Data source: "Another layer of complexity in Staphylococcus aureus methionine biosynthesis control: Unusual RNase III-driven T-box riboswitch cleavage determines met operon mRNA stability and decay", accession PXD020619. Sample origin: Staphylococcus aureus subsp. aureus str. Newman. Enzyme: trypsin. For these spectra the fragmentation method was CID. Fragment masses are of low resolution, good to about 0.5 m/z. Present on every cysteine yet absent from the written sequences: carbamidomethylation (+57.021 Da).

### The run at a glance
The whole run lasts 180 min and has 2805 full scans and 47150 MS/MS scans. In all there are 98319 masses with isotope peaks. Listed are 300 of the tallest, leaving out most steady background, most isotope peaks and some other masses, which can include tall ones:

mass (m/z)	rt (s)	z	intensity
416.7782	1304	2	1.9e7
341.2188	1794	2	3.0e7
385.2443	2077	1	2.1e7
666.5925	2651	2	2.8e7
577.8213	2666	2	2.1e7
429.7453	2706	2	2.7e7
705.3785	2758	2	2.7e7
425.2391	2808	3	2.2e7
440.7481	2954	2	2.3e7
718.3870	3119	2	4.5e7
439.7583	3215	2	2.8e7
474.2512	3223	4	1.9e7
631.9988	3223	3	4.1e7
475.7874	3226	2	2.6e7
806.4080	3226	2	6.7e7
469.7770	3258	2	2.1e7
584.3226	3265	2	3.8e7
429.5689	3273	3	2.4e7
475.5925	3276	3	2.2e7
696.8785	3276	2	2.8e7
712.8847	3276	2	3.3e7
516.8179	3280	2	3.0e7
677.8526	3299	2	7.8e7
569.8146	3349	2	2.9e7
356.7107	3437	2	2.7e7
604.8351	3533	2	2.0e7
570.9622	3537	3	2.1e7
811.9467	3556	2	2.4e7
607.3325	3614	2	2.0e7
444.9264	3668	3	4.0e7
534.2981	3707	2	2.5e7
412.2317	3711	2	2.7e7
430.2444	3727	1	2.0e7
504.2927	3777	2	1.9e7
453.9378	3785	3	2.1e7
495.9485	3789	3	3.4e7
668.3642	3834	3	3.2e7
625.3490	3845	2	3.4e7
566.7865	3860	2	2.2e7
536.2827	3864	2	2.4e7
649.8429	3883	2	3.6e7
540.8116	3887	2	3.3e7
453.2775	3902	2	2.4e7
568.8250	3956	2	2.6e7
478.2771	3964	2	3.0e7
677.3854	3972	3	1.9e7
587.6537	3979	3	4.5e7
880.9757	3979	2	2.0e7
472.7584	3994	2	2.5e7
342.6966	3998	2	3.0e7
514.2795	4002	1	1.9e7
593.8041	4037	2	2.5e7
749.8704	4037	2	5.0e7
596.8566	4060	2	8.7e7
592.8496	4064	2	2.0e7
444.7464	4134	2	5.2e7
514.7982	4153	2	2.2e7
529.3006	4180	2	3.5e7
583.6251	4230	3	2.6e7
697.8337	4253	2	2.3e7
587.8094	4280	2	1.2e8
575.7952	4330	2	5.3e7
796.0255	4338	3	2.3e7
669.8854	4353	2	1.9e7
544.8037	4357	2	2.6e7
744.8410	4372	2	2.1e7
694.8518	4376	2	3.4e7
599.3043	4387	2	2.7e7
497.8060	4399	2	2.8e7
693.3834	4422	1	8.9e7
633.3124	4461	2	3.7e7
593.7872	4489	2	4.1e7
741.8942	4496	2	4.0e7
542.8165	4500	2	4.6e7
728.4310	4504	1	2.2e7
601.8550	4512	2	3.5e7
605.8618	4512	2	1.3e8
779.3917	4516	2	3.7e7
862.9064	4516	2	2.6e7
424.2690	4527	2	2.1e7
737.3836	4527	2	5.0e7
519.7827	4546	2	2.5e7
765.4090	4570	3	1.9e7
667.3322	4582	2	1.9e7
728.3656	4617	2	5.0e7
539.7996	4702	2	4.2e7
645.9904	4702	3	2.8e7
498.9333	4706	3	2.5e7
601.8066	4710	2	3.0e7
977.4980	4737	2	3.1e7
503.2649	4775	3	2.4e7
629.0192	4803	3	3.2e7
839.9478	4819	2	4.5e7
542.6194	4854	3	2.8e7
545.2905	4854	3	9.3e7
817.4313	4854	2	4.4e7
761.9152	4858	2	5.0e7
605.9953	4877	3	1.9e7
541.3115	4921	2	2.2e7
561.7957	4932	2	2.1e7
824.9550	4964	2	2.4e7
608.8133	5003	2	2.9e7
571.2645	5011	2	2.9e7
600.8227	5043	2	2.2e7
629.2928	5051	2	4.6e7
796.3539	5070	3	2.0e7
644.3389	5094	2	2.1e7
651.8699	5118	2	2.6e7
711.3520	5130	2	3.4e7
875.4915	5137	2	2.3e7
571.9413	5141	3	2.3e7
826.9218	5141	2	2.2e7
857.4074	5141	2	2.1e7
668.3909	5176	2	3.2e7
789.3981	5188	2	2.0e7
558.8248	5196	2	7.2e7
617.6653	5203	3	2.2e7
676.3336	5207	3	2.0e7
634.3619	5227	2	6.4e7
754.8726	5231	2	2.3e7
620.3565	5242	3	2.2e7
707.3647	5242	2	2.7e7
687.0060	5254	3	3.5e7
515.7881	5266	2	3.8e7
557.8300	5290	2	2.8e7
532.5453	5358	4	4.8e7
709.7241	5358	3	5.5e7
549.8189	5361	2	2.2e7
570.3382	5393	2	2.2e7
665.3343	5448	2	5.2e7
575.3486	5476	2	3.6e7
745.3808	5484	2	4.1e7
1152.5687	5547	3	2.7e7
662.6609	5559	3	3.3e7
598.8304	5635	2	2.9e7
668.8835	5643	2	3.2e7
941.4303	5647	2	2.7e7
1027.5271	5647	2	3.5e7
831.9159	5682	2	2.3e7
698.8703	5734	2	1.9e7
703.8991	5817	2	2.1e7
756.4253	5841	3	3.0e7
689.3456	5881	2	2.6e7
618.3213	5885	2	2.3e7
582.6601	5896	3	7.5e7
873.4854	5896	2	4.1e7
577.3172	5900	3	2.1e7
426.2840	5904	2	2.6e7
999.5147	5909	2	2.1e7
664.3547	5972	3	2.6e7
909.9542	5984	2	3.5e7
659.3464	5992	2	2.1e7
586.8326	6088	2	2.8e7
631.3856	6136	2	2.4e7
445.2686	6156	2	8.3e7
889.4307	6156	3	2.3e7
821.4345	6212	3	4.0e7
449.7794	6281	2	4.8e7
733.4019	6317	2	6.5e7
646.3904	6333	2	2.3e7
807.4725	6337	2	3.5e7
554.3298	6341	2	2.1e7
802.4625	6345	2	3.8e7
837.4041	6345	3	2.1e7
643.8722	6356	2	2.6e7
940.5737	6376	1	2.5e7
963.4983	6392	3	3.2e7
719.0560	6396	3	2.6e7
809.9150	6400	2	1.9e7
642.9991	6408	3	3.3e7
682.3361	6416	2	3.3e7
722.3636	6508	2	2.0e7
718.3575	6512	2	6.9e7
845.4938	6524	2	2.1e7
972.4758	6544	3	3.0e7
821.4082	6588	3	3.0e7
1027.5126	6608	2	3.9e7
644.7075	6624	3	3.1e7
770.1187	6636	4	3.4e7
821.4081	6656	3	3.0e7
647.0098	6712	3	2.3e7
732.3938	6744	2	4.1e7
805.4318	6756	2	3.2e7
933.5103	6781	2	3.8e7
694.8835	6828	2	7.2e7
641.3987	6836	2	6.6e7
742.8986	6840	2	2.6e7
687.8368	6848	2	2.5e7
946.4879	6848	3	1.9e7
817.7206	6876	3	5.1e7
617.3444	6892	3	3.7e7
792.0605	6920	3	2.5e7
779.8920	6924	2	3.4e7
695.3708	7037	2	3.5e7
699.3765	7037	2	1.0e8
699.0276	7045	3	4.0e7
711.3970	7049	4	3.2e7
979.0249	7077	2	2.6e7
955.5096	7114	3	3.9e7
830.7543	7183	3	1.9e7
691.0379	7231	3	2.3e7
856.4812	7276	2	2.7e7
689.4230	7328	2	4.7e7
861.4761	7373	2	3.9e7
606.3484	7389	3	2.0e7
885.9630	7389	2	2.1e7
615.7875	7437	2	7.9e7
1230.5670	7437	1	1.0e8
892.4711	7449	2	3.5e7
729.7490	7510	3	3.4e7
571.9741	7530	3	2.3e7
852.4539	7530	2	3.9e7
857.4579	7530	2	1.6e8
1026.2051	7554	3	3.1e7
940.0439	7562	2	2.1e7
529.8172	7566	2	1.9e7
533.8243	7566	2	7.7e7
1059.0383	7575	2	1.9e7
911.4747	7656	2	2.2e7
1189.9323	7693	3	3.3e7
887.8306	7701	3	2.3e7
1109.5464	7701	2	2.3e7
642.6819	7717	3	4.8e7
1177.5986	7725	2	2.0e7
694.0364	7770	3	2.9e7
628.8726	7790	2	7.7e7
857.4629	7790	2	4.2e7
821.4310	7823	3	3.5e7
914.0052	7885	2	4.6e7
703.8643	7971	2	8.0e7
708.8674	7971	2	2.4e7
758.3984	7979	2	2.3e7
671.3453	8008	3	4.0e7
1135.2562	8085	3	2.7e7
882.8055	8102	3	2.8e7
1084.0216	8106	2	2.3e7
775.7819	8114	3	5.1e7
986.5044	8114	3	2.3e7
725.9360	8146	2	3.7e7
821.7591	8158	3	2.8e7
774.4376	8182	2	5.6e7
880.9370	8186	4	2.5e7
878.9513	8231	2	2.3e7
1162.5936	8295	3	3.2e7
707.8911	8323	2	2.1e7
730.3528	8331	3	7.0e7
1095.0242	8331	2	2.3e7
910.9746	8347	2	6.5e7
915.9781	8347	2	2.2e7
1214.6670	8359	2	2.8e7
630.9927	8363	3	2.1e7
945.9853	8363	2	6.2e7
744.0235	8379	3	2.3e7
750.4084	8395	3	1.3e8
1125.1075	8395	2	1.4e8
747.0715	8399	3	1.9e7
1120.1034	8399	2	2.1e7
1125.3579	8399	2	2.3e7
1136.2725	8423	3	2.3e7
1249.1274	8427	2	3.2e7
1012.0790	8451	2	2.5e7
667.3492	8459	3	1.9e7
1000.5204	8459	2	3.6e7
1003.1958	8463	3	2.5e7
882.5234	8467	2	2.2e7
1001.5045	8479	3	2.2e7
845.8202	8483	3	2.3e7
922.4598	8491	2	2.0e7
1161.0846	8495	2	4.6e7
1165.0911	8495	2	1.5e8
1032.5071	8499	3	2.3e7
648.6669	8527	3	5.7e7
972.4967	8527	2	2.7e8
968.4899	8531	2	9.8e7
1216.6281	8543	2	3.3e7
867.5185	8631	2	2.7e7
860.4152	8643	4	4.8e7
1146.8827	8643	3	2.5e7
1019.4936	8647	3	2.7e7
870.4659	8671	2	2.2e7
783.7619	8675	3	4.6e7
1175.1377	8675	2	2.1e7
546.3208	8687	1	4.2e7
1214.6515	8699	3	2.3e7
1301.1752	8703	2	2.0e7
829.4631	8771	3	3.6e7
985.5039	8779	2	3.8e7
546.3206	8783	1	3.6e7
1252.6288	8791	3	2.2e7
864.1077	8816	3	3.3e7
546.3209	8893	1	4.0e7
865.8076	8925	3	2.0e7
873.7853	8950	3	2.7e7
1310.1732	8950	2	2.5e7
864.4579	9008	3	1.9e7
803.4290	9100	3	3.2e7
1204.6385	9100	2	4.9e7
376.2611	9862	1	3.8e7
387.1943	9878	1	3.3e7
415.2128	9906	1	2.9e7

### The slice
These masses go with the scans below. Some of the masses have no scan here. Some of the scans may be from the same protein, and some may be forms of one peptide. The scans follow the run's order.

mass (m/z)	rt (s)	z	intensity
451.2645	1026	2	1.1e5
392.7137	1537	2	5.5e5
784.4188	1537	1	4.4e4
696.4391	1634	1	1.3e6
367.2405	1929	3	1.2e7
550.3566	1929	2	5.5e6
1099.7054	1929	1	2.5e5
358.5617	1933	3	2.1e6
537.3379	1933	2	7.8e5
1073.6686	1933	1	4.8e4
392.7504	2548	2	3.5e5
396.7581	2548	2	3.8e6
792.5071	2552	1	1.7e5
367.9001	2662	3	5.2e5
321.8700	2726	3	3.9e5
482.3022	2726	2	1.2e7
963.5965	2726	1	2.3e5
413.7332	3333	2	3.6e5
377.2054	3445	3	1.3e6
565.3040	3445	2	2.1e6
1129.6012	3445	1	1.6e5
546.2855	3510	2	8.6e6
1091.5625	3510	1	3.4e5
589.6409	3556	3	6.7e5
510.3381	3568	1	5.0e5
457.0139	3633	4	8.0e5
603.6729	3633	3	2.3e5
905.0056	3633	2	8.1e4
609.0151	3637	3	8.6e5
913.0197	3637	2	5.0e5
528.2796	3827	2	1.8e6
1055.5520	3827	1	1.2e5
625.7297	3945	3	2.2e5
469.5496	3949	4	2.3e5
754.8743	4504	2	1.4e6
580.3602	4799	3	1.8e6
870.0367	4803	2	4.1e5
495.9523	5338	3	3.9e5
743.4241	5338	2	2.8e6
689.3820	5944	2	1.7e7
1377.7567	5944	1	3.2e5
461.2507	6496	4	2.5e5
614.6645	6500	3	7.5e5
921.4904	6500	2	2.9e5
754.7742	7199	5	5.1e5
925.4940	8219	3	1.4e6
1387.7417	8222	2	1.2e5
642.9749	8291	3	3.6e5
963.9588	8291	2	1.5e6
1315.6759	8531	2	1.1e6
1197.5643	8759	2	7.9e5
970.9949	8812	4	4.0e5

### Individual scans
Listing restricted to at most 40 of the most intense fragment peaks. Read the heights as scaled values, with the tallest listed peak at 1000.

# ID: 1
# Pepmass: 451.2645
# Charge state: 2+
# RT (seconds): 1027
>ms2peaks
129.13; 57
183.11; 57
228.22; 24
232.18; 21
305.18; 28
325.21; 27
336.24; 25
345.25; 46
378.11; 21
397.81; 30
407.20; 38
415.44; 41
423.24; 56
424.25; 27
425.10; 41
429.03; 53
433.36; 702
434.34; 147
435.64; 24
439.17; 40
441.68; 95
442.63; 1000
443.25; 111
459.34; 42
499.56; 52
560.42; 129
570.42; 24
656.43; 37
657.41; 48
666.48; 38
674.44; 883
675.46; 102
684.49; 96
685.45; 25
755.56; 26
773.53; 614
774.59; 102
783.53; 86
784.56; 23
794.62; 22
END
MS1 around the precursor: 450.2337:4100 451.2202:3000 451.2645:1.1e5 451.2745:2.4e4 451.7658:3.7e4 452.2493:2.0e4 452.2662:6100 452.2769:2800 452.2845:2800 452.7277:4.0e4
Peptide: KVNTNLGR (prob. 99%)
Source protein: Transaldolase (NWMN_1672, A0A0H3K955)
Annotation:
- 228.22: b2
- 232.18: y2
- 325.21: b3-NH3
- 345.25: y3
- 442.63: precursor-H2O²⁺
- 443.25: b4
- 459.34: y4
- 560.42: y5
- 656.43: y6-H2O
- 657.41: y6-NH3
- 674.44: y6
- 675.46: y6 iso1
- 755.56: y7-H2O
- 773.53: y7
- 774.59: y7 iso1

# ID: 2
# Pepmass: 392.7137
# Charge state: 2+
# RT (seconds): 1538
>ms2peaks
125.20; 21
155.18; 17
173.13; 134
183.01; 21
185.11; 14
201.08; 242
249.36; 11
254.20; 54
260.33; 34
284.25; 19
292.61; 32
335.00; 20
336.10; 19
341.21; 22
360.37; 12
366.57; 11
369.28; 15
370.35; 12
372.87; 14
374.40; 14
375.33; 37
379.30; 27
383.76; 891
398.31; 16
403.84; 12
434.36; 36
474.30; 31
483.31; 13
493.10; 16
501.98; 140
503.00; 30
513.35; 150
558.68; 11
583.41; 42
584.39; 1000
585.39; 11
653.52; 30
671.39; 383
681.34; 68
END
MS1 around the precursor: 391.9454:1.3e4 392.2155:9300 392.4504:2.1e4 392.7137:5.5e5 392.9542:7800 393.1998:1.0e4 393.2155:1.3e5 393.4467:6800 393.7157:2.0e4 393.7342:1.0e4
Peptide: LSADNVR[Label:13C(6)15N(4)] (prob. 99%)
Source protein: Transaldolase (NWMN_1672, A0A0H3K955)
Annotation:
- 173.13: a2
- 183.01: b2-H2O
- 201.08: b2
- 254.20: b3-H2O
- 284.25: y2
- 292.61: y5²⁺
- 383.76: precursor-H2O²⁺
- 398.31: y3
- 513.35: y4
- 583.41: b6-NH3
- 584.39: y5
- 585.39: y5 iso1
- 653.52: y6-H2O
- 671.39: y6

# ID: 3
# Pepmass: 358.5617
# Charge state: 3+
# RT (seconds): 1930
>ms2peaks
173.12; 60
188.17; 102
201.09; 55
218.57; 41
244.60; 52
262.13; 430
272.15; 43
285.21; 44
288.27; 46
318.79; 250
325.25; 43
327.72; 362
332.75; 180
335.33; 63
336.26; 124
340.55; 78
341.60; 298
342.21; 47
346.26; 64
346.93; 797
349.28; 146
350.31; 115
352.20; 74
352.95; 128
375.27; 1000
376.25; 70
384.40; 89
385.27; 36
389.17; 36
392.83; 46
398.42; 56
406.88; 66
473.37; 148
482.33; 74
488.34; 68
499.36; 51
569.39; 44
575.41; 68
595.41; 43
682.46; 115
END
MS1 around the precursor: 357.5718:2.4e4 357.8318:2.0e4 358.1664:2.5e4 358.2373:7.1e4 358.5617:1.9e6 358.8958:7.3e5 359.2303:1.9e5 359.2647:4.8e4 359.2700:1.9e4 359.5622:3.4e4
Peptide: KKIESLLSR (prob. 99%)
Source protein: Transcriptional regulator SarA (sarA, A6QES8)
Annotation:
- 188.17: y3²⁺
- 262.13: y2
- 288.27: y5²⁺
- 341.60: b6-H2O²⁺ or b6-NH3²⁺
- 375.27: y3
- 376.25: y3 iso1
- 406.88: b7²⁺
- 473.37: y8²⁺
- 488.34: y4
- 499.36: b4
- 575.41: y5
- 682.46: b6-NH3

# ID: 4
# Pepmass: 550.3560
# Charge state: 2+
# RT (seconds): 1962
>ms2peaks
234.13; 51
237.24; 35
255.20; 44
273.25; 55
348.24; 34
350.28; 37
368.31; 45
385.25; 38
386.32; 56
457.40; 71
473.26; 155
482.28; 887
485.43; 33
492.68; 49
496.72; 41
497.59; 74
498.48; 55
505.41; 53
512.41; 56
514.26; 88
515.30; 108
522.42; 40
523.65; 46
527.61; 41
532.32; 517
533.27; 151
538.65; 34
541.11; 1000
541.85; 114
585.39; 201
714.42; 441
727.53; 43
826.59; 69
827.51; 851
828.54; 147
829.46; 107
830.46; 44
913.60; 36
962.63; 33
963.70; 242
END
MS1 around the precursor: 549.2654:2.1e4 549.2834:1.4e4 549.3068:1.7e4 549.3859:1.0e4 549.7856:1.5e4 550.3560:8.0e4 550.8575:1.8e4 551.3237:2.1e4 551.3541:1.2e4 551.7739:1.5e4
Peptide: K[Label:13C(6)15N(2)]K[Label:13C(6)15N(2)]IESLLSR[Label:13C(6)15N(4)] (prob. 99%)
Source protein: Transcriptional regulator SarA (sarA, A6QES8)
Annotation:
- 273.25: b2
- 385.25: y3
- 386.32: b3
- 473.26: y8-H2O²⁺
- 482.28: y8²⁺
- 515.30: b4
- 541.11: precursor-H2O²⁺
- 585.39: y5
- 714.42: y6
- 827.51: y7
- 963.70: y8

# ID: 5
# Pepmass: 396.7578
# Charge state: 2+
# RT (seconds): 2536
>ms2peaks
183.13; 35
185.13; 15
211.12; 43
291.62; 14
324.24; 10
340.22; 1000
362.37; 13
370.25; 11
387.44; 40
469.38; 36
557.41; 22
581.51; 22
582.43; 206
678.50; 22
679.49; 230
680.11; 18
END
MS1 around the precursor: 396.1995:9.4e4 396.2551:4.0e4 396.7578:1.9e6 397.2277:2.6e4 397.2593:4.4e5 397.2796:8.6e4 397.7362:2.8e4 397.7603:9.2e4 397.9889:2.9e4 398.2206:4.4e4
Peptide: IPIVNTK[Label:13C(6)15N(2)] (prob. 99%)
Source protein: Transaldolase (NWMN_1672, A0A0H3K955)
Annotation:
- 183.13: a2
- 211.12: b2
- 324.24: b3
- 340.22: y6²⁺
- 370.25: y3
- 469.38: y4
- 582.43: y5
- 679.49: y6

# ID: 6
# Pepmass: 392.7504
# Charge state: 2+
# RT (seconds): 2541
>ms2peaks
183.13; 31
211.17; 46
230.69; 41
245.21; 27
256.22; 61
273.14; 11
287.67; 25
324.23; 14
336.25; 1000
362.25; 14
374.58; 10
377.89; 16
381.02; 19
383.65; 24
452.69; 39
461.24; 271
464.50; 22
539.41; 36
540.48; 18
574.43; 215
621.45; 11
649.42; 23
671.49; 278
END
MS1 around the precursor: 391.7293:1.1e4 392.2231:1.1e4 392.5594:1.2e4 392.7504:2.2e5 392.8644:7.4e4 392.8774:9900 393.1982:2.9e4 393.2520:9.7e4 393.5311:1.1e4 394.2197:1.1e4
Compared with scan 5, the neutral mass is about 8.01 Da lighter. The peaks in common include that scan's b2 and b3. Shifted by that mass, divided by the ion's charge: scan 5's y3 to 362.25, y4 to 461.24, y5 to 574.43, y6 to 671.49, y6²⁺ to 336.25.
Peptide: IPIVNTK (prob. 95%)
Source protein: Transaldolase (NWMN_1672, A0A0H3K955)
Annotation:
- 183.13: a2
- 211.17: b2
- 287.67: y5²⁺
- 324.23: b3
- 336.25: y6²⁺
- 362.25: y3
- 461.24: y4
- 574.43: y5
- 671.49: y6

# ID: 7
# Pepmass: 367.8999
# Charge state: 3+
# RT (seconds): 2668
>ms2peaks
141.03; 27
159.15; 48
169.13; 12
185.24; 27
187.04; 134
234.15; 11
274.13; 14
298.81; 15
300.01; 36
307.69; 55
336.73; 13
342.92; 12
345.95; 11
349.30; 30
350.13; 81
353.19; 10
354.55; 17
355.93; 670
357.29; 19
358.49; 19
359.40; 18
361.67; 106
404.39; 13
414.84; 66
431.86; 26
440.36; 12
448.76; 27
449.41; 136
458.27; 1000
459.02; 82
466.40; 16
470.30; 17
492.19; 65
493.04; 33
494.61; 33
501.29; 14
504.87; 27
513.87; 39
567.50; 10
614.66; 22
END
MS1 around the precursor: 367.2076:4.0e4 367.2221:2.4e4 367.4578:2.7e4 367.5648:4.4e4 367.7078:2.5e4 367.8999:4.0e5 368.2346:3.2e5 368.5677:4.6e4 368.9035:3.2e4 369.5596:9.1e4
Peptide: GESTIPLIK[Label:13C(6)15N(2)]K[Label:13C(6)15N(2)] (prob. 60%)
Source protein: Transaldolase (NWMN_1672, A0A0H3K955), if the peptide is right
Annotation:
- 159.15: a2
- 187.04: b2
- 307.69: y5²⁺
- 350.13: b7²⁺
- 414.84: y7²⁺
- 449.41: y8-H2O²⁺
- 458.27: y8²⁺
- 513.87: y9-H2O²⁺

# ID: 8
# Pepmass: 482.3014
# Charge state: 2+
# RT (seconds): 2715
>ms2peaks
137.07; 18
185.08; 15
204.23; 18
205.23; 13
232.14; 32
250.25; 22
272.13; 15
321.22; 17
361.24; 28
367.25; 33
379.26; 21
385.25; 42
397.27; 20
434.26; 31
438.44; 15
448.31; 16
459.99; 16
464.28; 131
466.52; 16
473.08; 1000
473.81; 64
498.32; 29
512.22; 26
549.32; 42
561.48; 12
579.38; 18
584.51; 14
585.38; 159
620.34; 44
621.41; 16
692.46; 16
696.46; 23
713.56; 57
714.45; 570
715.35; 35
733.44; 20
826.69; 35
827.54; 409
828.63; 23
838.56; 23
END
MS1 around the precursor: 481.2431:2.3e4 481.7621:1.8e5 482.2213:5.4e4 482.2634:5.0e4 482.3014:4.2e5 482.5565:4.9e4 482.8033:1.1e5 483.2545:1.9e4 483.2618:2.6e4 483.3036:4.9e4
Compared with scan 4, the neutral mass is about 136.11 Da lighter. Recurring here: scan 4's y3, y5, y6 and y7. Moved by the same mass: scan 4's b3 to 250.25 (b2 here), b4 to 379.26 (b3 here).
Peptide: K[Label:13C(6)15N(2)]IESLLSR[Label:13C(6)15N(4)] (prob. 99%)
Source protein: Transcriptional regulator SarA (sarA, A6QES8)
Annotation:
- 232.14: b2-H2O
- 250.25: b2
- 272.13: y2
- 361.24: b3-H2O
- 367.25: y3-H2O
- 379.26: b3
- 385.25: y3
- 448.31: b4-H2O
- 473.08: precursor-H2O²⁺
- 498.32: y4
- 579.38: b5
- 585.38: y5
- 692.46: b6
- 696.46: y6-H2O
- 714.45: y6
- 715.35: y6 iso1
- 827.54: y7
- 828.63: y7 iso1

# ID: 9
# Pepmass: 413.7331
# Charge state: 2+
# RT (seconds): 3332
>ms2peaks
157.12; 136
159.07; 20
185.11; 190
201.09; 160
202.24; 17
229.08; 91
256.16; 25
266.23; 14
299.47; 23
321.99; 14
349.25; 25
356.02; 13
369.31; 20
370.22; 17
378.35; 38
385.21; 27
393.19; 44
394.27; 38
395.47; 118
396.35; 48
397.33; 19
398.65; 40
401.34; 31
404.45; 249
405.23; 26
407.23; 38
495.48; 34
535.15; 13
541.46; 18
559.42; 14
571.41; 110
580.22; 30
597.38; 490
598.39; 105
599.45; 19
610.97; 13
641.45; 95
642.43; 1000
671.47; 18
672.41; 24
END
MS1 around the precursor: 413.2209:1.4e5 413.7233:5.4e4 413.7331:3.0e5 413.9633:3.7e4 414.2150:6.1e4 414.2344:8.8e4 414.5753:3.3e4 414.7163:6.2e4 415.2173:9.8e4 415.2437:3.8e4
Peptide: ALAGDLMK[Label:13C(6)15N(2)] (prob. 98%)
Source protein: Fumarate hydratase class II (fumC, P64172)
Annotation:
- 157.12: a2
- 185.11: b2
- 256.16: b3
- 378.35: y7²⁺
- 571.41: y5
- 642.43: y6
- 672.41: b7

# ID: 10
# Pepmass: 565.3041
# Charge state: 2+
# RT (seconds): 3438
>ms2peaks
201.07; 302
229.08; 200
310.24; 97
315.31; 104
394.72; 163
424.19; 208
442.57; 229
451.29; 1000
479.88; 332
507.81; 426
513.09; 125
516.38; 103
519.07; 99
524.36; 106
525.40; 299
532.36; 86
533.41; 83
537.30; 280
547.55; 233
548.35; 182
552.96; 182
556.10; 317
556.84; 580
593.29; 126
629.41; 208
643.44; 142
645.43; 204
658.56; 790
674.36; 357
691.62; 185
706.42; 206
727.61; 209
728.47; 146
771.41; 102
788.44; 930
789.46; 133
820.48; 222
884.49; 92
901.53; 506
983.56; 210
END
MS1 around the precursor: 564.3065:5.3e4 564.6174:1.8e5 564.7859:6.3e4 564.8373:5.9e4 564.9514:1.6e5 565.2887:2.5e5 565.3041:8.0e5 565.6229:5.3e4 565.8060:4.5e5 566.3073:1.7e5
Peptide: DIINHLNYK (prob. 99%)
Source protein: Transcriptional regulator SarA (sarA, A6QES8)
Annotation:
- 201.07: a2
- 229.08: b2
- 310.24: y2
- 394.72: y6²⁺
- 424.19: y3
- 451.29: y7²⁺
- 507.81: y8²⁺
- 537.30: y4
- 556.10: precursor-H2O²⁺
- 593.29: b5
- 674.36: y5
- 706.42: b6
- 771.41: y6-NH3
- 788.44: y6
- 789.46: y6 iso1
- 820.48: b7
- 884.49: y7-NH3
- 901.53: y7
- 983.56: b8

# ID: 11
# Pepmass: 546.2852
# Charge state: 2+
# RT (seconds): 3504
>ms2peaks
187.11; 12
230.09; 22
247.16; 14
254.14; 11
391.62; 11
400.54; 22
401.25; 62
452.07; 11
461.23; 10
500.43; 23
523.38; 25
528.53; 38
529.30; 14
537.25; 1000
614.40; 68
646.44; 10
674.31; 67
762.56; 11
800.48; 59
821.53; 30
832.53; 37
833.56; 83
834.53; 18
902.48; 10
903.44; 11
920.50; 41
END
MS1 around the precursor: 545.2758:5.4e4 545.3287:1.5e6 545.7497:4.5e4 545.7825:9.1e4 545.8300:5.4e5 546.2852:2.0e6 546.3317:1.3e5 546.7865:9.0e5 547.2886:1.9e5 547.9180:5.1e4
Peptide: QYGENVFVK[Label:13C(6)15N(2)] (prob. 99%)
Source protein: Transaldolase (NWMN_1672, A0A0H3K955)
Annotation:
- 401.25: y3
- 461.23: b4-NH3
- 500.43: y4
- 537.25: precursor-H2O²⁺
- 614.40: y5
- 674.31: b6-NH3
- 800.48: y7
- 920.50: b8-NH3

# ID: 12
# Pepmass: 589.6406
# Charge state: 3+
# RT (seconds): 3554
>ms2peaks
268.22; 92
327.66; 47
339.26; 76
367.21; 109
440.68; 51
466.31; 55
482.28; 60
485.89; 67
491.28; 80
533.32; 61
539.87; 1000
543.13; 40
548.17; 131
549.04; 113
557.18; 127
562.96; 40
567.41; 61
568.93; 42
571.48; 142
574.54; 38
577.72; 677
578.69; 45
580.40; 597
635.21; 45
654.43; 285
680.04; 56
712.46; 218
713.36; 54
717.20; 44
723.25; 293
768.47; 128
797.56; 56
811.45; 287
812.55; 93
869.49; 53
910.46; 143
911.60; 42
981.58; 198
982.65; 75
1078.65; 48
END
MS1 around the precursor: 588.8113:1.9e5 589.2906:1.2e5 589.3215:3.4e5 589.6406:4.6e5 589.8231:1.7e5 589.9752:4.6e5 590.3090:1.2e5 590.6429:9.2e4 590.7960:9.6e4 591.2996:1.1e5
Peptide: NK[Label:13C(6)15N(2)]QVDGFTTNPSLMAK[Label:13C(6)15N(2)] (prob. 80%)
Source protein: Transaldolase (NWMN_1672, A0A0H3K955), if the peptide is right
Annotation:
- 327.66: y6²⁺
- 339.26: y3-H2O
- 485.89: y9²⁺
- 491.28: b9-H2O²⁺
- 548.17: b10-H2O²⁺
- 557.18: y5 or b10²⁺
- 654.43: y6
- 768.47: y7
- 797.56: b7
- 869.49: y8
- 981.58: b9-H2O
- 982.65: b9-H2O iso1

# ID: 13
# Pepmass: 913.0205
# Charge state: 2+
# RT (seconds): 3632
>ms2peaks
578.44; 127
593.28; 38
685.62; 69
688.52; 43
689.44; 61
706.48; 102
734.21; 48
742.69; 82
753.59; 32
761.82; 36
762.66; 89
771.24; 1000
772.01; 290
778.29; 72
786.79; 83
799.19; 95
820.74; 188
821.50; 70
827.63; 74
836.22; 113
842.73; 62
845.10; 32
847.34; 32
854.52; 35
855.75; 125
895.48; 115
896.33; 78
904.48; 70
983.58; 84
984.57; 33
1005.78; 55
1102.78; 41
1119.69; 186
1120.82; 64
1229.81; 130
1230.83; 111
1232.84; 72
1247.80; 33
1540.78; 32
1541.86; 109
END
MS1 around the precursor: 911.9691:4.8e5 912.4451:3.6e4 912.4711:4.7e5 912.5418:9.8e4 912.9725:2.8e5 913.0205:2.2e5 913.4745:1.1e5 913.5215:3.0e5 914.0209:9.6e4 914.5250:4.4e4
Against scan 10, this peptide measures about 695.43 Da heavier. Shared peaks include scan 10's b5 and b8. Shifted by that mass, divided by the ion's charge: scan 10's y2 to 1005.78 (y8 here), y4 to 1232.84 (y10 here), y6²⁺ to 742.69 (y12²⁺ here), y7²⁺ to 799.19 (y13²⁺ here), y8²⁺ to 855.75 (y14²⁺ here).
Peptide: DIINHLNYK[Label:13C(6)15N(2)]QPQVVK[Label:13C(6)15N(2)] (prob. 99%)
Source protein: Transcriptional regulator SarA (sarA, A6QES8)
Annotation:
- 578.44: y5
- 593.28: b5
- 685.62: y11²⁺
- 706.48: b6 or y6
- 742.69: y12²⁺
- 786.79: b13²⁺
- 799.19: y13²⁺
- 836.22: b14²⁺
- 842.73: y7
- 855.75: y14²⁺
- 983.58: b8
- 984.57: b8 iso1
- 1005.78: y8
- 1119.69: y9 or b9
- 1229.81: b10-H2O
- 1230.83: b10-H2O iso1
- 1232.84: y10
- 1247.80: b10

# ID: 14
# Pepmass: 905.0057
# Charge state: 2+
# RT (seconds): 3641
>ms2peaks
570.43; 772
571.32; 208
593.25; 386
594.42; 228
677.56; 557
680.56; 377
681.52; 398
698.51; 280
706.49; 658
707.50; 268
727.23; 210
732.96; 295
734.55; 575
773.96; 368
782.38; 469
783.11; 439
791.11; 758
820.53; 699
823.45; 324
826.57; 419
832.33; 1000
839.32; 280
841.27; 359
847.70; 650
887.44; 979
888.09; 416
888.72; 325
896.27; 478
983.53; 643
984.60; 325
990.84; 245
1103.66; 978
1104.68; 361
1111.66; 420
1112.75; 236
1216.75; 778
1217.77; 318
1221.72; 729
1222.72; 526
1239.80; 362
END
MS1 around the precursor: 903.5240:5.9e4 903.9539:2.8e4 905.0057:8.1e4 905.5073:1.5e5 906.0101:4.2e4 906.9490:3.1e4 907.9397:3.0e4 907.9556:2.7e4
Relative to scan 13, this peptide measures about 16.03 Da lighter. Shared peaks include that scan's b5 and b8. Shifted by that mass, divided by the ion's charge: scan 13's y7 to 826.57, y10 to 1216.75, y11²⁺ to 677.56, y12²⁺ to 734.55, y13²⁺ to 791.11.
Peptide: DIINHLNYKQPQVVK (prob. 99%)
Source protein: Transcriptional regulator SarA (sarA, A6QES8)
Annotation:
- 570.43: y5
- 571.32: y5 iso1
- 593.25: b5
- 677.56: y11²⁺
- 698.51: y6
- 706.49: b6
- 707.50: b6 iso1
- 732.96: b12²⁺
- 734.55: y12²⁺
- 791.11: y13²⁺
- 820.53: b7
- 826.57: y7
- 847.70: y14²⁺
- 896.27: precursor-H2O²⁺
- 983.53: b8
- 984.60: b8 iso1
- 1103.66: y9
- 1104.68: y9 iso1
- 1111.66: b9
- 1112.75: b9 iso1
- 1216.75: y10
- 1217.77: y10 iso1
- 1221.72: b10-H2O
- 1222.72: b10-H2O iso1
- 1239.80: b10

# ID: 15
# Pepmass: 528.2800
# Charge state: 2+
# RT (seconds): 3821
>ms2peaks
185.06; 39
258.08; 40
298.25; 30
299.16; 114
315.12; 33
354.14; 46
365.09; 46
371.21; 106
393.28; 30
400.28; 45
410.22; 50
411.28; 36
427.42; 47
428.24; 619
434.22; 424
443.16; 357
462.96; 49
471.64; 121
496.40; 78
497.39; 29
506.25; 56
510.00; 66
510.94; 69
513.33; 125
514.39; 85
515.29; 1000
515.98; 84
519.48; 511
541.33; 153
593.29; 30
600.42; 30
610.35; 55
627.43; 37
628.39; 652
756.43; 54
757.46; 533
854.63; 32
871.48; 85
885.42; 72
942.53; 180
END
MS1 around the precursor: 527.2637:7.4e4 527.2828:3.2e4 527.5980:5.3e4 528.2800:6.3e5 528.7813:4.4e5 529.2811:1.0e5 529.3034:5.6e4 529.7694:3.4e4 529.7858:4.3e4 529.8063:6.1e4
Peptide: LGQEISGWR[Label:13C(6)15N(4)] (prob. 99%)
Source protein: Fumarate hydratase class II (fumC, P64172)
Annotation:
- 185.06: y1
- 258.08: y4²⁺
- 299.16: b3
- 354.14: y2-NH3
- 371.21: y2
- 400.28: a4
- 428.24: y3 or b4
- 434.22: y7-H2O²⁺
- 443.16: y7²⁺
- 471.64: y8²⁺
- 513.33: a5
- 515.29: y4
- 519.48: precursor-H2O²⁺
- 541.33: b5
- 600.42: a6
- 628.39: y5
- 757.46: y6
- 871.48: b8
- 885.42: y7
- 942.53: y8

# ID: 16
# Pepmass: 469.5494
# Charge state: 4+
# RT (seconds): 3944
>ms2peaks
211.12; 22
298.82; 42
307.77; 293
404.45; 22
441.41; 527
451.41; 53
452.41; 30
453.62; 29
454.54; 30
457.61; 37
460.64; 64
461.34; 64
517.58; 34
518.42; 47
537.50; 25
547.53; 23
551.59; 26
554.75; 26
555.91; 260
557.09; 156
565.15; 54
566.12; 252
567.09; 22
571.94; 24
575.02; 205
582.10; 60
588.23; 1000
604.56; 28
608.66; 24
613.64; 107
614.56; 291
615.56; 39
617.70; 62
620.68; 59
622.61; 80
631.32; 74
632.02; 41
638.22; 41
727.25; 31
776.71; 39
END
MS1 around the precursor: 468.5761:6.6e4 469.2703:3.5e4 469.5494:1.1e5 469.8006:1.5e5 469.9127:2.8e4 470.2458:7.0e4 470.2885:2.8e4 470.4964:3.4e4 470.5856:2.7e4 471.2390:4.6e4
Peptide: IPIVNTK[Label:13C(6)15N(2)]GESTIPLIK[Label:13C(6)15N(2)]K[Label:13C(6)15N(2)] (prob. 99%)
Source protein: Transaldolase (NWMN_1672, A0A0H3K955)
Annotation:
- 211.12: b2
- 307.77: y5²⁺
- 404.45: y3
- 537.50: b5
- 551.59: y10²⁺
- 555.91: y15³⁺
- 575.02: b11²⁺
- 588.23: y16³⁺
- 614.56: y5
- 615.56: y5 iso1
- 622.61: b12-H2O²⁺
- 631.32: b12²⁺
- 776.71: y14²⁺

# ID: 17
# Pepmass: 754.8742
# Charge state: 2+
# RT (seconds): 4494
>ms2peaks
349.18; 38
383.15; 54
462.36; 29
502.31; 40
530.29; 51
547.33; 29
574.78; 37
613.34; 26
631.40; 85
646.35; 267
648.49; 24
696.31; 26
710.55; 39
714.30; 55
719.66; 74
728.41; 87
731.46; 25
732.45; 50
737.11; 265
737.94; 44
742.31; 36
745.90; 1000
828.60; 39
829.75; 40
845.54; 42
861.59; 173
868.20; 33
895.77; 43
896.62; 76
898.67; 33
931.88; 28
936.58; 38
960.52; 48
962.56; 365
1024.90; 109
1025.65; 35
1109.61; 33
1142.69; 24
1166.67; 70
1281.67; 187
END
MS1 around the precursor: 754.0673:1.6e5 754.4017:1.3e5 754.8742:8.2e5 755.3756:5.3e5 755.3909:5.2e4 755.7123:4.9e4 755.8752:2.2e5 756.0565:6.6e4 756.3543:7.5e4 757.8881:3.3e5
Peptide: QVDGFTTNPSLMAK (prob. 99%)
Source protein: Transaldolase (NWMN_1672, A0A0H3K955)
Annotation:
- 349.18: y3
- 383.15: b4-NH3
- 462.36: y4
- 530.29: b5-NH3
- 547.33: b5
- 631.40: b6-NH3
- 646.35: y6
- 648.49: b6
- 731.46: b7-H2O
- 732.45: b7-NH3
- 745.90: precursor-H2O²⁺
- 845.54: b8-H2O
- 861.59: y8
- 960.52: b9
- 962.56: y9
- 1109.61: y10
- 1142.69: b11-H2O
- 1166.67: y11
- 1281.67: y12

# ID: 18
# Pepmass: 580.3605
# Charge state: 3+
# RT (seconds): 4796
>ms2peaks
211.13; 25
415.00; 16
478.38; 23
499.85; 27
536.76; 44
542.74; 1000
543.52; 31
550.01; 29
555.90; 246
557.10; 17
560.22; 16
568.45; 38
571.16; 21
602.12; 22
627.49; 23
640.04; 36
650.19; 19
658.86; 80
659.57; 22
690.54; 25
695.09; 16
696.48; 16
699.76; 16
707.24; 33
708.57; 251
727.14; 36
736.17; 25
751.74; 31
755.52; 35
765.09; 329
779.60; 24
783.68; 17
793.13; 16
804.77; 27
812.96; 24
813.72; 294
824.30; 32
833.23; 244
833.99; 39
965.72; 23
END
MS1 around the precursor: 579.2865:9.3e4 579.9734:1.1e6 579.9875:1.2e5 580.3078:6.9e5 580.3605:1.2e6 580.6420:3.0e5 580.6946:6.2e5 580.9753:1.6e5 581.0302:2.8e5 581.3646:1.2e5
Compared with scan 16, this peptide measures about 136.11 Da lighter. Shared peaks include that scan's b2. Moved by the same mass, divided by the ion's charge: that scan's y5 to 478.38 (y4 here), y14²⁺ to 708.57 (y13²⁺ here), y16³⁺ to 542.74 (y15³⁺ here).
Peptide: IPIVNTK[Label:13C(6)15N(2)]GESTIPLIK[Label:13C(6)15N(2)] (prob. 99%)
Source protein: Transaldolase (NWMN_1672, A0A0H3K955)
Annotation:
- 211.13: b2
- 478.38: y4
- 542.74: y15³⁺
- 602.12: y11²⁺
- 658.86: y12²⁺
- 708.57: y13²⁺
- 765.09: y14²⁺
- 779.60: y7
- 813.72: y15²⁺
- 965.72: y9

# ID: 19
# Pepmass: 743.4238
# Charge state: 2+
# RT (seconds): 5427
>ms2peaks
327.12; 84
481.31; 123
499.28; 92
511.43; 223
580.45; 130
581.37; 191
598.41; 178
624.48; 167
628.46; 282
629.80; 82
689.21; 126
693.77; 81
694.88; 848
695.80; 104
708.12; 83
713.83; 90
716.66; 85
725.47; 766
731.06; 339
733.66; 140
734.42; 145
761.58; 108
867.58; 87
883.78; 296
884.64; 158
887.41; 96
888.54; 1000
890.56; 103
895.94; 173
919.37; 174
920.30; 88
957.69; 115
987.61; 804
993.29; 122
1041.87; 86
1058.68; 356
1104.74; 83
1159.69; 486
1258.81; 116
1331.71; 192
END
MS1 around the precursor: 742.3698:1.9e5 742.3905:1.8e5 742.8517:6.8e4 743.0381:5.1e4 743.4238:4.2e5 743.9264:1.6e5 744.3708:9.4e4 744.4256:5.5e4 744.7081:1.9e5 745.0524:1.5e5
Peptide: LNVTAVYTIEQVK[Label:13C(6)15N(2)] (prob. 99%)
Source protein: Transaldolase (NWMN_1672, A0A0H3K955)
Annotation:
- 327.12: b3
- 481.31: b5-H2O
- 499.28: b5
- 511.43: y4
- 580.45: y10²⁺ or b6-H2O
- 581.37: b6-NH3
- 598.41: b6
- 624.48: y5
- 725.47: y6
- 734.42: precursor-H2O²⁺
- 761.58: b7
- 888.54: y7
- 957.69: b9-H2O
- 987.61: y8
- 1058.68: y9
- 1104.74: b10
- 1159.69: y10
- 1258.81: y11
- 1331.71: b12

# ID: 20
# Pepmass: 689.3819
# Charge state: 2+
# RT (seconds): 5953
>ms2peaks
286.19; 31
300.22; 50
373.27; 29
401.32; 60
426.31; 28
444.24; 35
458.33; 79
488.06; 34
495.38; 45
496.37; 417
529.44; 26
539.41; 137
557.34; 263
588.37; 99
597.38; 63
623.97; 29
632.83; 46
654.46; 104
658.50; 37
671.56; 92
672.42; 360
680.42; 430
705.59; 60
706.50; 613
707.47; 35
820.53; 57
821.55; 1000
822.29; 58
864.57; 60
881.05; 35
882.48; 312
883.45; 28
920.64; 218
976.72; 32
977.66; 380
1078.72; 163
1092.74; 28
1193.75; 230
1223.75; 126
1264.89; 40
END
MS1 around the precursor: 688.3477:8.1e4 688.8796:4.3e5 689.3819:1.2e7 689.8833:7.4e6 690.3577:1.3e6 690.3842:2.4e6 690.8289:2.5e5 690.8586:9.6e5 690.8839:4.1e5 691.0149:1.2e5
Peptide: IADTGVDPLPLMK[Label:13C(6)15N(2)] (prob. 99%)
Source protein: Transaldolase (NWMN_1672, A0A0H3K955)
Annotation:
- 286.19: y2
- 300.22: b3
- 373.27: a4
- 401.32: b4
- 458.33: b5
- 496.37: y4
- 529.44: a6
- 539.41: b6-H2O
- 557.34: b6
- 588.37: y11-H2O²⁺
- 597.38: y11²⁺
- 623.97: y12-H2O²⁺
- 654.46: b7-H2O
- 672.42: b7
- 680.42: precursor-H2O²⁺
- 706.50: y6
- 707.47: y6 iso1
- 821.55: y7
- 864.57: b9-H2O
- 882.48: b9
- 883.45: b9 iso1
- 920.64: y8
- 977.66: y9
- 1078.72: y10
- 1092.74: b11
- 1193.75: y11
- 1223.75: b12
- 1264.89: y12

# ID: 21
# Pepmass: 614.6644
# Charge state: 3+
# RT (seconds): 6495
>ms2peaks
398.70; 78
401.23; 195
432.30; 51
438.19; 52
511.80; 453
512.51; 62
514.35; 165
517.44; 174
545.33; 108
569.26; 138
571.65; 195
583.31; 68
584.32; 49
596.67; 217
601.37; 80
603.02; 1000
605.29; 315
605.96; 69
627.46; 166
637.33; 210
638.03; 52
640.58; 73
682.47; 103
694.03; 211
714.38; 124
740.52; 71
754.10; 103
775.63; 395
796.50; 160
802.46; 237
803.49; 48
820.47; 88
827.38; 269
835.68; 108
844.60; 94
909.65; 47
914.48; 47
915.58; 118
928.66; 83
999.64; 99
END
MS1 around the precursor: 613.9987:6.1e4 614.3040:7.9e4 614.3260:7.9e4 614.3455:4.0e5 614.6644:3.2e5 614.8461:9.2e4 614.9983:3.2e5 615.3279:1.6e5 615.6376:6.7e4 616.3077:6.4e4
Peptide: EYYLK[Label:13C(6)15N(2)]DIINHLNYK[Label:13C(6)15N(2)] (prob. 99%)
Source protein: Transcriptional regulator SarA (sarA, A6QES8)
Annotation:
- 398.70: y6²⁺
- 432.30: y3
- 438.19: b3-H2O
- 511.80: y8²⁺
- 517.44: y12³⁺
- 545.33: y4
- 569.26: b4 or y9²⁺
- 637.33: y10²⁺
- 640.58: b10-H2O²⁺
- 682.47: y5
- 694.03: y11²⁺
- 754.10: b12-H2O²⁺
- 775.63: y12²⁺
- 796.50: y6
- 802.46: b6-H2O
- 820.47: b6
- 835.68: b13-H2O²⁺
- 844.60: b13²⁺
- 909.65: y7
- 915.58: b7-H2O

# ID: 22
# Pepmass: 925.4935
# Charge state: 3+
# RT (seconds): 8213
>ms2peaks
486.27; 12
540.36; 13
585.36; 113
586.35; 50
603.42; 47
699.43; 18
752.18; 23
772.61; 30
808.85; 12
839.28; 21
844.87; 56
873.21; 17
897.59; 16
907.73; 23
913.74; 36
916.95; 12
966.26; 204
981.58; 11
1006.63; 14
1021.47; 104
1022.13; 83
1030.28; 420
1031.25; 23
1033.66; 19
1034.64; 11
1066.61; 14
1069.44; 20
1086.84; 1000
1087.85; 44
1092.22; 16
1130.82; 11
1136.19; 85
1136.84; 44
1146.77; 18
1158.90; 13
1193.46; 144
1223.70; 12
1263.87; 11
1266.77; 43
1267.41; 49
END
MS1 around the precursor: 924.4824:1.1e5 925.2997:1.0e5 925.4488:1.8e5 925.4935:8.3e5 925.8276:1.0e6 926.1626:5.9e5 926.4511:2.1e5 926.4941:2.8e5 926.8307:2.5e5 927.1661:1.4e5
Peptide: ELFNVIQADEIGADIITCPADVVK[Label:13C(6)15N(2)]K[Label:13C(6)15N(2)] (prob. 90%)
Source protein: Transaldolase (NWMN_1672, A0A0H3K955)
Annotation:
- 585.36: b5-H2O
- 603.42: b5
- 772.61: y7
- 844.87: y23³⁺
- 966.26: y18²⁺
- 1021.47: y19-H2O²⁺ or y19-NH3²⁺
- 1030.28: y19²⁺
- 1086.84: y20²⁺
- 1136.19: y21²⁺
- 1193.46: y22²⁺ or b22²⁺
- 1266.77: y23²⁺

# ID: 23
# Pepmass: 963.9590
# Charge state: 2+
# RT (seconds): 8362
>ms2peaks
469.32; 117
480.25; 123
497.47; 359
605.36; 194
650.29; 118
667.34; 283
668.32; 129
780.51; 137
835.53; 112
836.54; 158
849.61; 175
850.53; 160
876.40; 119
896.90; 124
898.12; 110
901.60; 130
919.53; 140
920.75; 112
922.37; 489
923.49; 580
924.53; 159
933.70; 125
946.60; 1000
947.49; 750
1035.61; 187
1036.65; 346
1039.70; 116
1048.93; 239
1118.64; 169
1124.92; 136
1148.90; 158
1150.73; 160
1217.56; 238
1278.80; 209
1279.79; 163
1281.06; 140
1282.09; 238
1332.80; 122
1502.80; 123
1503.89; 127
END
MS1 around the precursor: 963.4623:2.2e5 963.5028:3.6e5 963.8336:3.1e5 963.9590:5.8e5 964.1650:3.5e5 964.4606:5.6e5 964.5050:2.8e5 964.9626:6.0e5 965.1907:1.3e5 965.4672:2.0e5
Peptide: INDCFELLSMVTYADK[Label:13C(6)15N(2)] (prob. 90%)
Source protein: Transcriptional regulator SarA (sarA, A6QES8)
Annotation:
- 605.36: y5
- 650.29: b5
- 835.53: y7
- 922.37: y8
- 1035.61: y9
- 1148.90: y10

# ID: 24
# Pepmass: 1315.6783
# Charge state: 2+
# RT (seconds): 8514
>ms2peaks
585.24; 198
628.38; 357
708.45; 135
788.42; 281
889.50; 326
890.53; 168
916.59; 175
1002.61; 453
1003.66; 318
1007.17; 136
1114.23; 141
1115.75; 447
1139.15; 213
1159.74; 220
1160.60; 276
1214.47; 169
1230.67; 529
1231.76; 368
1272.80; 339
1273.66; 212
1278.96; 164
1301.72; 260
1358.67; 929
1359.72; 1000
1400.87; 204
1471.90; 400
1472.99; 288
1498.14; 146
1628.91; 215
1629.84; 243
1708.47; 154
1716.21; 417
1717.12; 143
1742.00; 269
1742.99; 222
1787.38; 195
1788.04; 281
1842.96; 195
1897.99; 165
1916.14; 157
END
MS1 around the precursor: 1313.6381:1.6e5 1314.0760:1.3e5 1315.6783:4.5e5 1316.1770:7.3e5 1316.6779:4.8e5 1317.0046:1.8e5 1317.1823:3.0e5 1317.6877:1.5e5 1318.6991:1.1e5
Peptide: ELFNVIQADEIGADIITCPADVVK (prob. 90%)
Source protein: Transaldolase (NWMN_1672, A0A0H3K955)
Annotation:
- 585.24: b5-H2O
- 628.38: y6
- 788.42: y7
- 889.50: y8
- 890.53: y8 iso1
- 1002.61: y9
- 1003.66: y9 iso1
- 1115.75: y10
- 1159.74: b10
- 1230.67: y11
- 1231.76: y11 iso1
- 1272.80: b11
- 1273.66: b11 iso1
- 1301.72: y12
- 1358.67: y13
- 1400.87: b13
- 1471.90: y14
- 1472.99: y14 iso1
- 1628.91: b15
- 1629.84: b15 iso1
- 1716.21: y16
- 1717.12: y16 iso1
- 1742.00: b16
- 1742.99: b16 iso1
- 1842.96: b17
- 1897.99: y18-NH3

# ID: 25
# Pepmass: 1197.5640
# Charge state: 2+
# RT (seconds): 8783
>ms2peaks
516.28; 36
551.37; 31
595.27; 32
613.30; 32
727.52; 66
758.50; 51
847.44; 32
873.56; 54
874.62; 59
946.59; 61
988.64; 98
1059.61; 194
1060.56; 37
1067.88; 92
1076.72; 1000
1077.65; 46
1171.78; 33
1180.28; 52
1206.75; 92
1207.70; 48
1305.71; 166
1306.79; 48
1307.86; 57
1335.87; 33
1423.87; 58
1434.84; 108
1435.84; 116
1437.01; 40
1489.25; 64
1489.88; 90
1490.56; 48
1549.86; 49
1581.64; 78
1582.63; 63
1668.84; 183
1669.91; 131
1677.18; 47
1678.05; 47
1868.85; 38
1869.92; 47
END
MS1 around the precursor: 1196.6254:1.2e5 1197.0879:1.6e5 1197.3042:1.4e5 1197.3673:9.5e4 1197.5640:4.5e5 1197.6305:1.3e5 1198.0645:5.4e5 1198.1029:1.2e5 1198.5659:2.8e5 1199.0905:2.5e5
Peptide: EIPDASISFEVFADDLETMEK[Label:13C(6)15N(2)] (prob. 99%)
Source protein: Transaldolase (NWMN_1672, A0A0H3K955)
Annotation:
- 516.28: y4
- 613.30: b6
- 758.50: y6
- 873.56: y7
- 988.64: y8
- 1059.61: y9
- 1060.56: y9 iso1
- 1067.88: y19-H2O²⁺
- 1076.72: y19²⁺
- 1206.75: y10
- 1207.70: y10 iso1
- 1305.71: y11
- 1306.79: y11 iso1
- 1307.86: a12
- 1335.87: b12
- 1434.84: y12
- 1435.84: y12 iso1
- 1668.84: y14
- 1669.91: y14 iso1
- 1868.85: y16
- 1869.92: y16 iso1

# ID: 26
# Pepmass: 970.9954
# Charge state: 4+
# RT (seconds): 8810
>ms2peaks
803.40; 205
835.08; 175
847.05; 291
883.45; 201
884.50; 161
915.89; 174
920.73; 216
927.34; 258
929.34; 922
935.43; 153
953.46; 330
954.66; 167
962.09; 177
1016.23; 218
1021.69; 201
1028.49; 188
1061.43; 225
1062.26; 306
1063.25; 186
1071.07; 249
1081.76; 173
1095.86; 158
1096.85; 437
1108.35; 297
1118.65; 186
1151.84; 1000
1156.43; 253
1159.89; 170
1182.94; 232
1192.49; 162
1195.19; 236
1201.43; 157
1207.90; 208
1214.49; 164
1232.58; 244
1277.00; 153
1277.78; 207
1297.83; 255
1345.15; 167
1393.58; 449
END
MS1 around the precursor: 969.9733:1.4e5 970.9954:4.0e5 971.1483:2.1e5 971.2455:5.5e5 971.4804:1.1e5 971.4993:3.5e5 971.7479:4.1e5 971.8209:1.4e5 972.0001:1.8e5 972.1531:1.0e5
Peptide: AFAEEAVK[Label:13C(6)15N(2)]EIPDASISFEVFADDLETMEK[Label:13C(6)15N(2)]EAAILK[Label:13C(6)15N(2)] (prob. 60%)
Source protein: Transaldolase (NWMN_1672, A0A0H3K955), if the peptide is right
Annotation:
- 835.08: y22³⁺
- 847.05: y15²⁺
- 929.34: y25³⁺
- 1021.69: b19²⁺
- 1108.35: y19²⁺
- 1151.84: y20²⁺
- 1345.15: y24²⁺
- 1393.58: y25²⁺

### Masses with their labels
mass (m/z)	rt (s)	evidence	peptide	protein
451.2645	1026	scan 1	KVNTNLGR	Transaldolase (A0A0H3K955)
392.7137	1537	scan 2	LSADNVR[Label:13C(6)15N(4)]	Transaldolase (A0A0H3K955)
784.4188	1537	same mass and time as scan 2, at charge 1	LSADNVR[Label:13C(6)15N(4)]	Transaldolase (A0A0H3K955)
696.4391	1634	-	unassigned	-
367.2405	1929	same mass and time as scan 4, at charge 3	K[Label:13C(6)15N(2)]K[Label:13C(6)15N(2)]IESLLSR[Label:13C(6)15N(4)]	sarA
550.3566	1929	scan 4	K[Label:13C(6)15N(2)]K[Label:13C(6)15N(2)]IESLLSR[Label:13C(6)15N(4)]	sarA
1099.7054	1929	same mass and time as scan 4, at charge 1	K[Label:13C(6)15N(2)]K[Label:13C(6)15N(2)]IESLLSR[Label:13C(6)15N(4)]	sarA
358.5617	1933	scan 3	KKIESLLSR	sarA
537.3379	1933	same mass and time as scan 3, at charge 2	KKIESLLSR	sarA
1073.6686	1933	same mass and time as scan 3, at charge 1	KKIESLLSR	sarA
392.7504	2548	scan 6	IPIVNTK	Transaldolase (A0A0H3K955)
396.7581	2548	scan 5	IPIVNTK[Label:13C(6)15N(2)]	Transaldolase (A0A0H3K955)
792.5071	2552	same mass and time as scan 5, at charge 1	IPIVNTK[Label:13C(6)15N(2)]	Transaldolase (A0A0H3K955)
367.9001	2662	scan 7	GESTIPLIK[Label:13C(6)15N(2)]K[Label:13C(6)15N(2)] (uncertain)	Transaldolase (A0A0H3K955), if the peptide is right
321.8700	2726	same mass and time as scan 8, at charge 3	K[Label:13C(6)15N(2)]IESLLSR[Label:13C(6)15N(4)]	sarA
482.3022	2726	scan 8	K[Label:13C(6)15N(2)]IESLLSR[Label:13C(6)15N(4)]	sarA
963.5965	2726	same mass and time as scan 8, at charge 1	K[Label:13C(6)15N(2)]IESLLSR[Label:13C(6)15N(4)]	sarA
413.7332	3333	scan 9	ALAGDLMK[Label:13C(6)15N(2)]	fumC
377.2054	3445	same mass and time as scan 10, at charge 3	DIINHLNYK	sarA
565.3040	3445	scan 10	DIINHLNYK	sarA
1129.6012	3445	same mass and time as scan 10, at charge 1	DIINHLNYK	sarA
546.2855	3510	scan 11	QYGENVFVK[Label:13C(6)15N(2)]	Transaldolase (A0A0H3K955)
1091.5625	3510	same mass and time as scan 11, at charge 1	QYGENVFVK[Label:13C(6)15N(2)]	Transaldolase (A0A0H3K955)
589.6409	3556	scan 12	NK[Label:13C(6)15N(2)]QVDGFTTNPSLMAK[Label:13C(6)15N(2)] (uncertain)	Transaldolase (A0A0H3K955), if the peptide is right
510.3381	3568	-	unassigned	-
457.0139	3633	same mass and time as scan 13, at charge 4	DIINHLNYK[Label:13C(6)15N(2)]QPQVVK[Label:13C(6)15N(2)]	sarA
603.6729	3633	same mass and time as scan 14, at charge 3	DIINHLNYKQPQVVK	sarA
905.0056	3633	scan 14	DIINHLNYKQPQVVK	sarA
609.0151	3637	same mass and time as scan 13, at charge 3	DIINHLNYK[Label:13C(6)15N(2)]QPQVVK[Label:13C(6)15N(2)]	sarA
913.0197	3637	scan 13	DIINHLNYK[Label:13C(6)15N(2)]QPQVVK[Label:13C(6)15N(2)]	sarA
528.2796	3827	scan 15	LGQEISGWR[Label:13C(6)15N(4)]	fumC
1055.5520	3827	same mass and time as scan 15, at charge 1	LGQEISGWR[Label:13C(6)15N(4)]	fumC
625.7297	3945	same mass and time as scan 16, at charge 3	IPIVNTK[Label:13C(6)15N(2)]GESTIPLIK[Label:13C(6)15N(2)]K[Label:13C(6)15N(2)]	Transaldolase (A0A0H3K955)
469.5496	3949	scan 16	IPIVNTK[Label:13C(6)15N(2)]GESTIPLIK[Label:13C(6)15N(2)]K[Label:13C(6)15N(2)]	Transaldolase (A0A0H3K955)
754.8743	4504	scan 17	QVDGFTTNPSLMAK	Transaldolase (A0A0H3K955)
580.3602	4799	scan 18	IPIVNTK[Label:13C(6)15N(2)]GESTIPLIK[Label:13C(6)15N(2)]	Transaldolase (A0A0H3K955)
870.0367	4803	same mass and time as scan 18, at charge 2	IPIVNTK[Label:13C(6)15N(2)]GESTIPLIK[Label:13C(6)15N(2)]	Transaldolase (A0A0H3K955)
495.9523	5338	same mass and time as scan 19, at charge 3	LNVTAVYTIEQVK[Label:13C(6)15N(2)]	Transaldolase (A0A0H3K955)
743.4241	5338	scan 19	LNVTAVYTIEQVK[Label:13C(6)15N(2)]	Transaldolase (A0A0H3K955)
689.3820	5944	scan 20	IADTGVDPLPLMK[Label:13C(6)15N(2)]	Transaldolase (A0A0H3K955)
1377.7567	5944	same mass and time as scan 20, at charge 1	IADTGVDPLPLMK[Label:13C(6)15N(2)]	Transaldolase (A0A0H3K955)
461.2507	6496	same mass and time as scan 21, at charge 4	EYYLK[Label:13C(6)15N(2)]DIINHLNYK[Label:13C(6)15N(2)]	sarA
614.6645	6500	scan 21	EYYLK[Label:13C(6)15N(2)]DIINHLNYK[Label:13C(6)15N(2)]	sarA
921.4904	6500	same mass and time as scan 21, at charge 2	EYYLK[Label:13C(6)15N(2)]DIINHLNYK[Label:13C(6)15N(2)]	sarA
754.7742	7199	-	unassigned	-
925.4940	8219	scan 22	ELFNVIQADEIGADIITCPADVVK[Label:13C(6)15N(2)]K[Label:13C(6)15N(2)]	Transaldolase (A0A0H3K955)
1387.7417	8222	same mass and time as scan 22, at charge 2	ELFNVIQADEIGADIITCPADVVK[Label:13C(6)15N(2)]K[Label:13C(6)15N(2)]	Transaldolase (A0A0H3K955)
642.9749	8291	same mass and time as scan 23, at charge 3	INDCFELLSMVTYADK[Label:13C(6)15N(2)]	sarA
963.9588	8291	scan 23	INDCFELLSMVTYADK[Label:13C(6)15N(2)]	sarA
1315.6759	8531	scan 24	ELFNVIQADEIGADIITCPADVVK	Transaldolase (A0A0H3K955)
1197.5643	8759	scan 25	EIPDASISFEVFADDLETMEK[Label:13C(6)15N(2)]	Transaldolase (A0A0H3K955)
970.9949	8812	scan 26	AFAEEAVK[Label:13C(6)15N(2)]EIPDASISFEVFADDLETMEK[Label:13C(6)15N(2)]EAAILK[Label:13C(6)15N(2)] (uncertain)	Transaldolase (A0A0H3K955), if the peptide is right

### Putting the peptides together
- Scans 1, 2, 5, 6, 11, 16, 17, 18, 19, 20, 22, 24 and 25: 12 peptides of Transaldolase (NWMN_1672, A0A0H3K955). These scans cover residues 26-39, 55-75, 82-127, 148-160 and 181-212 of its 237 residues. Scans 7, 12 and 26 may belong here too.
- Scans 3, 4, 8, 10, 13, 14, 21 and 23: 6 peptides of Transcriptional regulator SarA (sarA, A6QES8). These scans cover residues 6-21, 50-69 and 102-110 of its 124 residues.
- Scans 9 and 15: 2 peptides of Fumarate hydratase class II (fumC, P64172). These scans cover residues 195-203 and 281-288 of its 461 residues.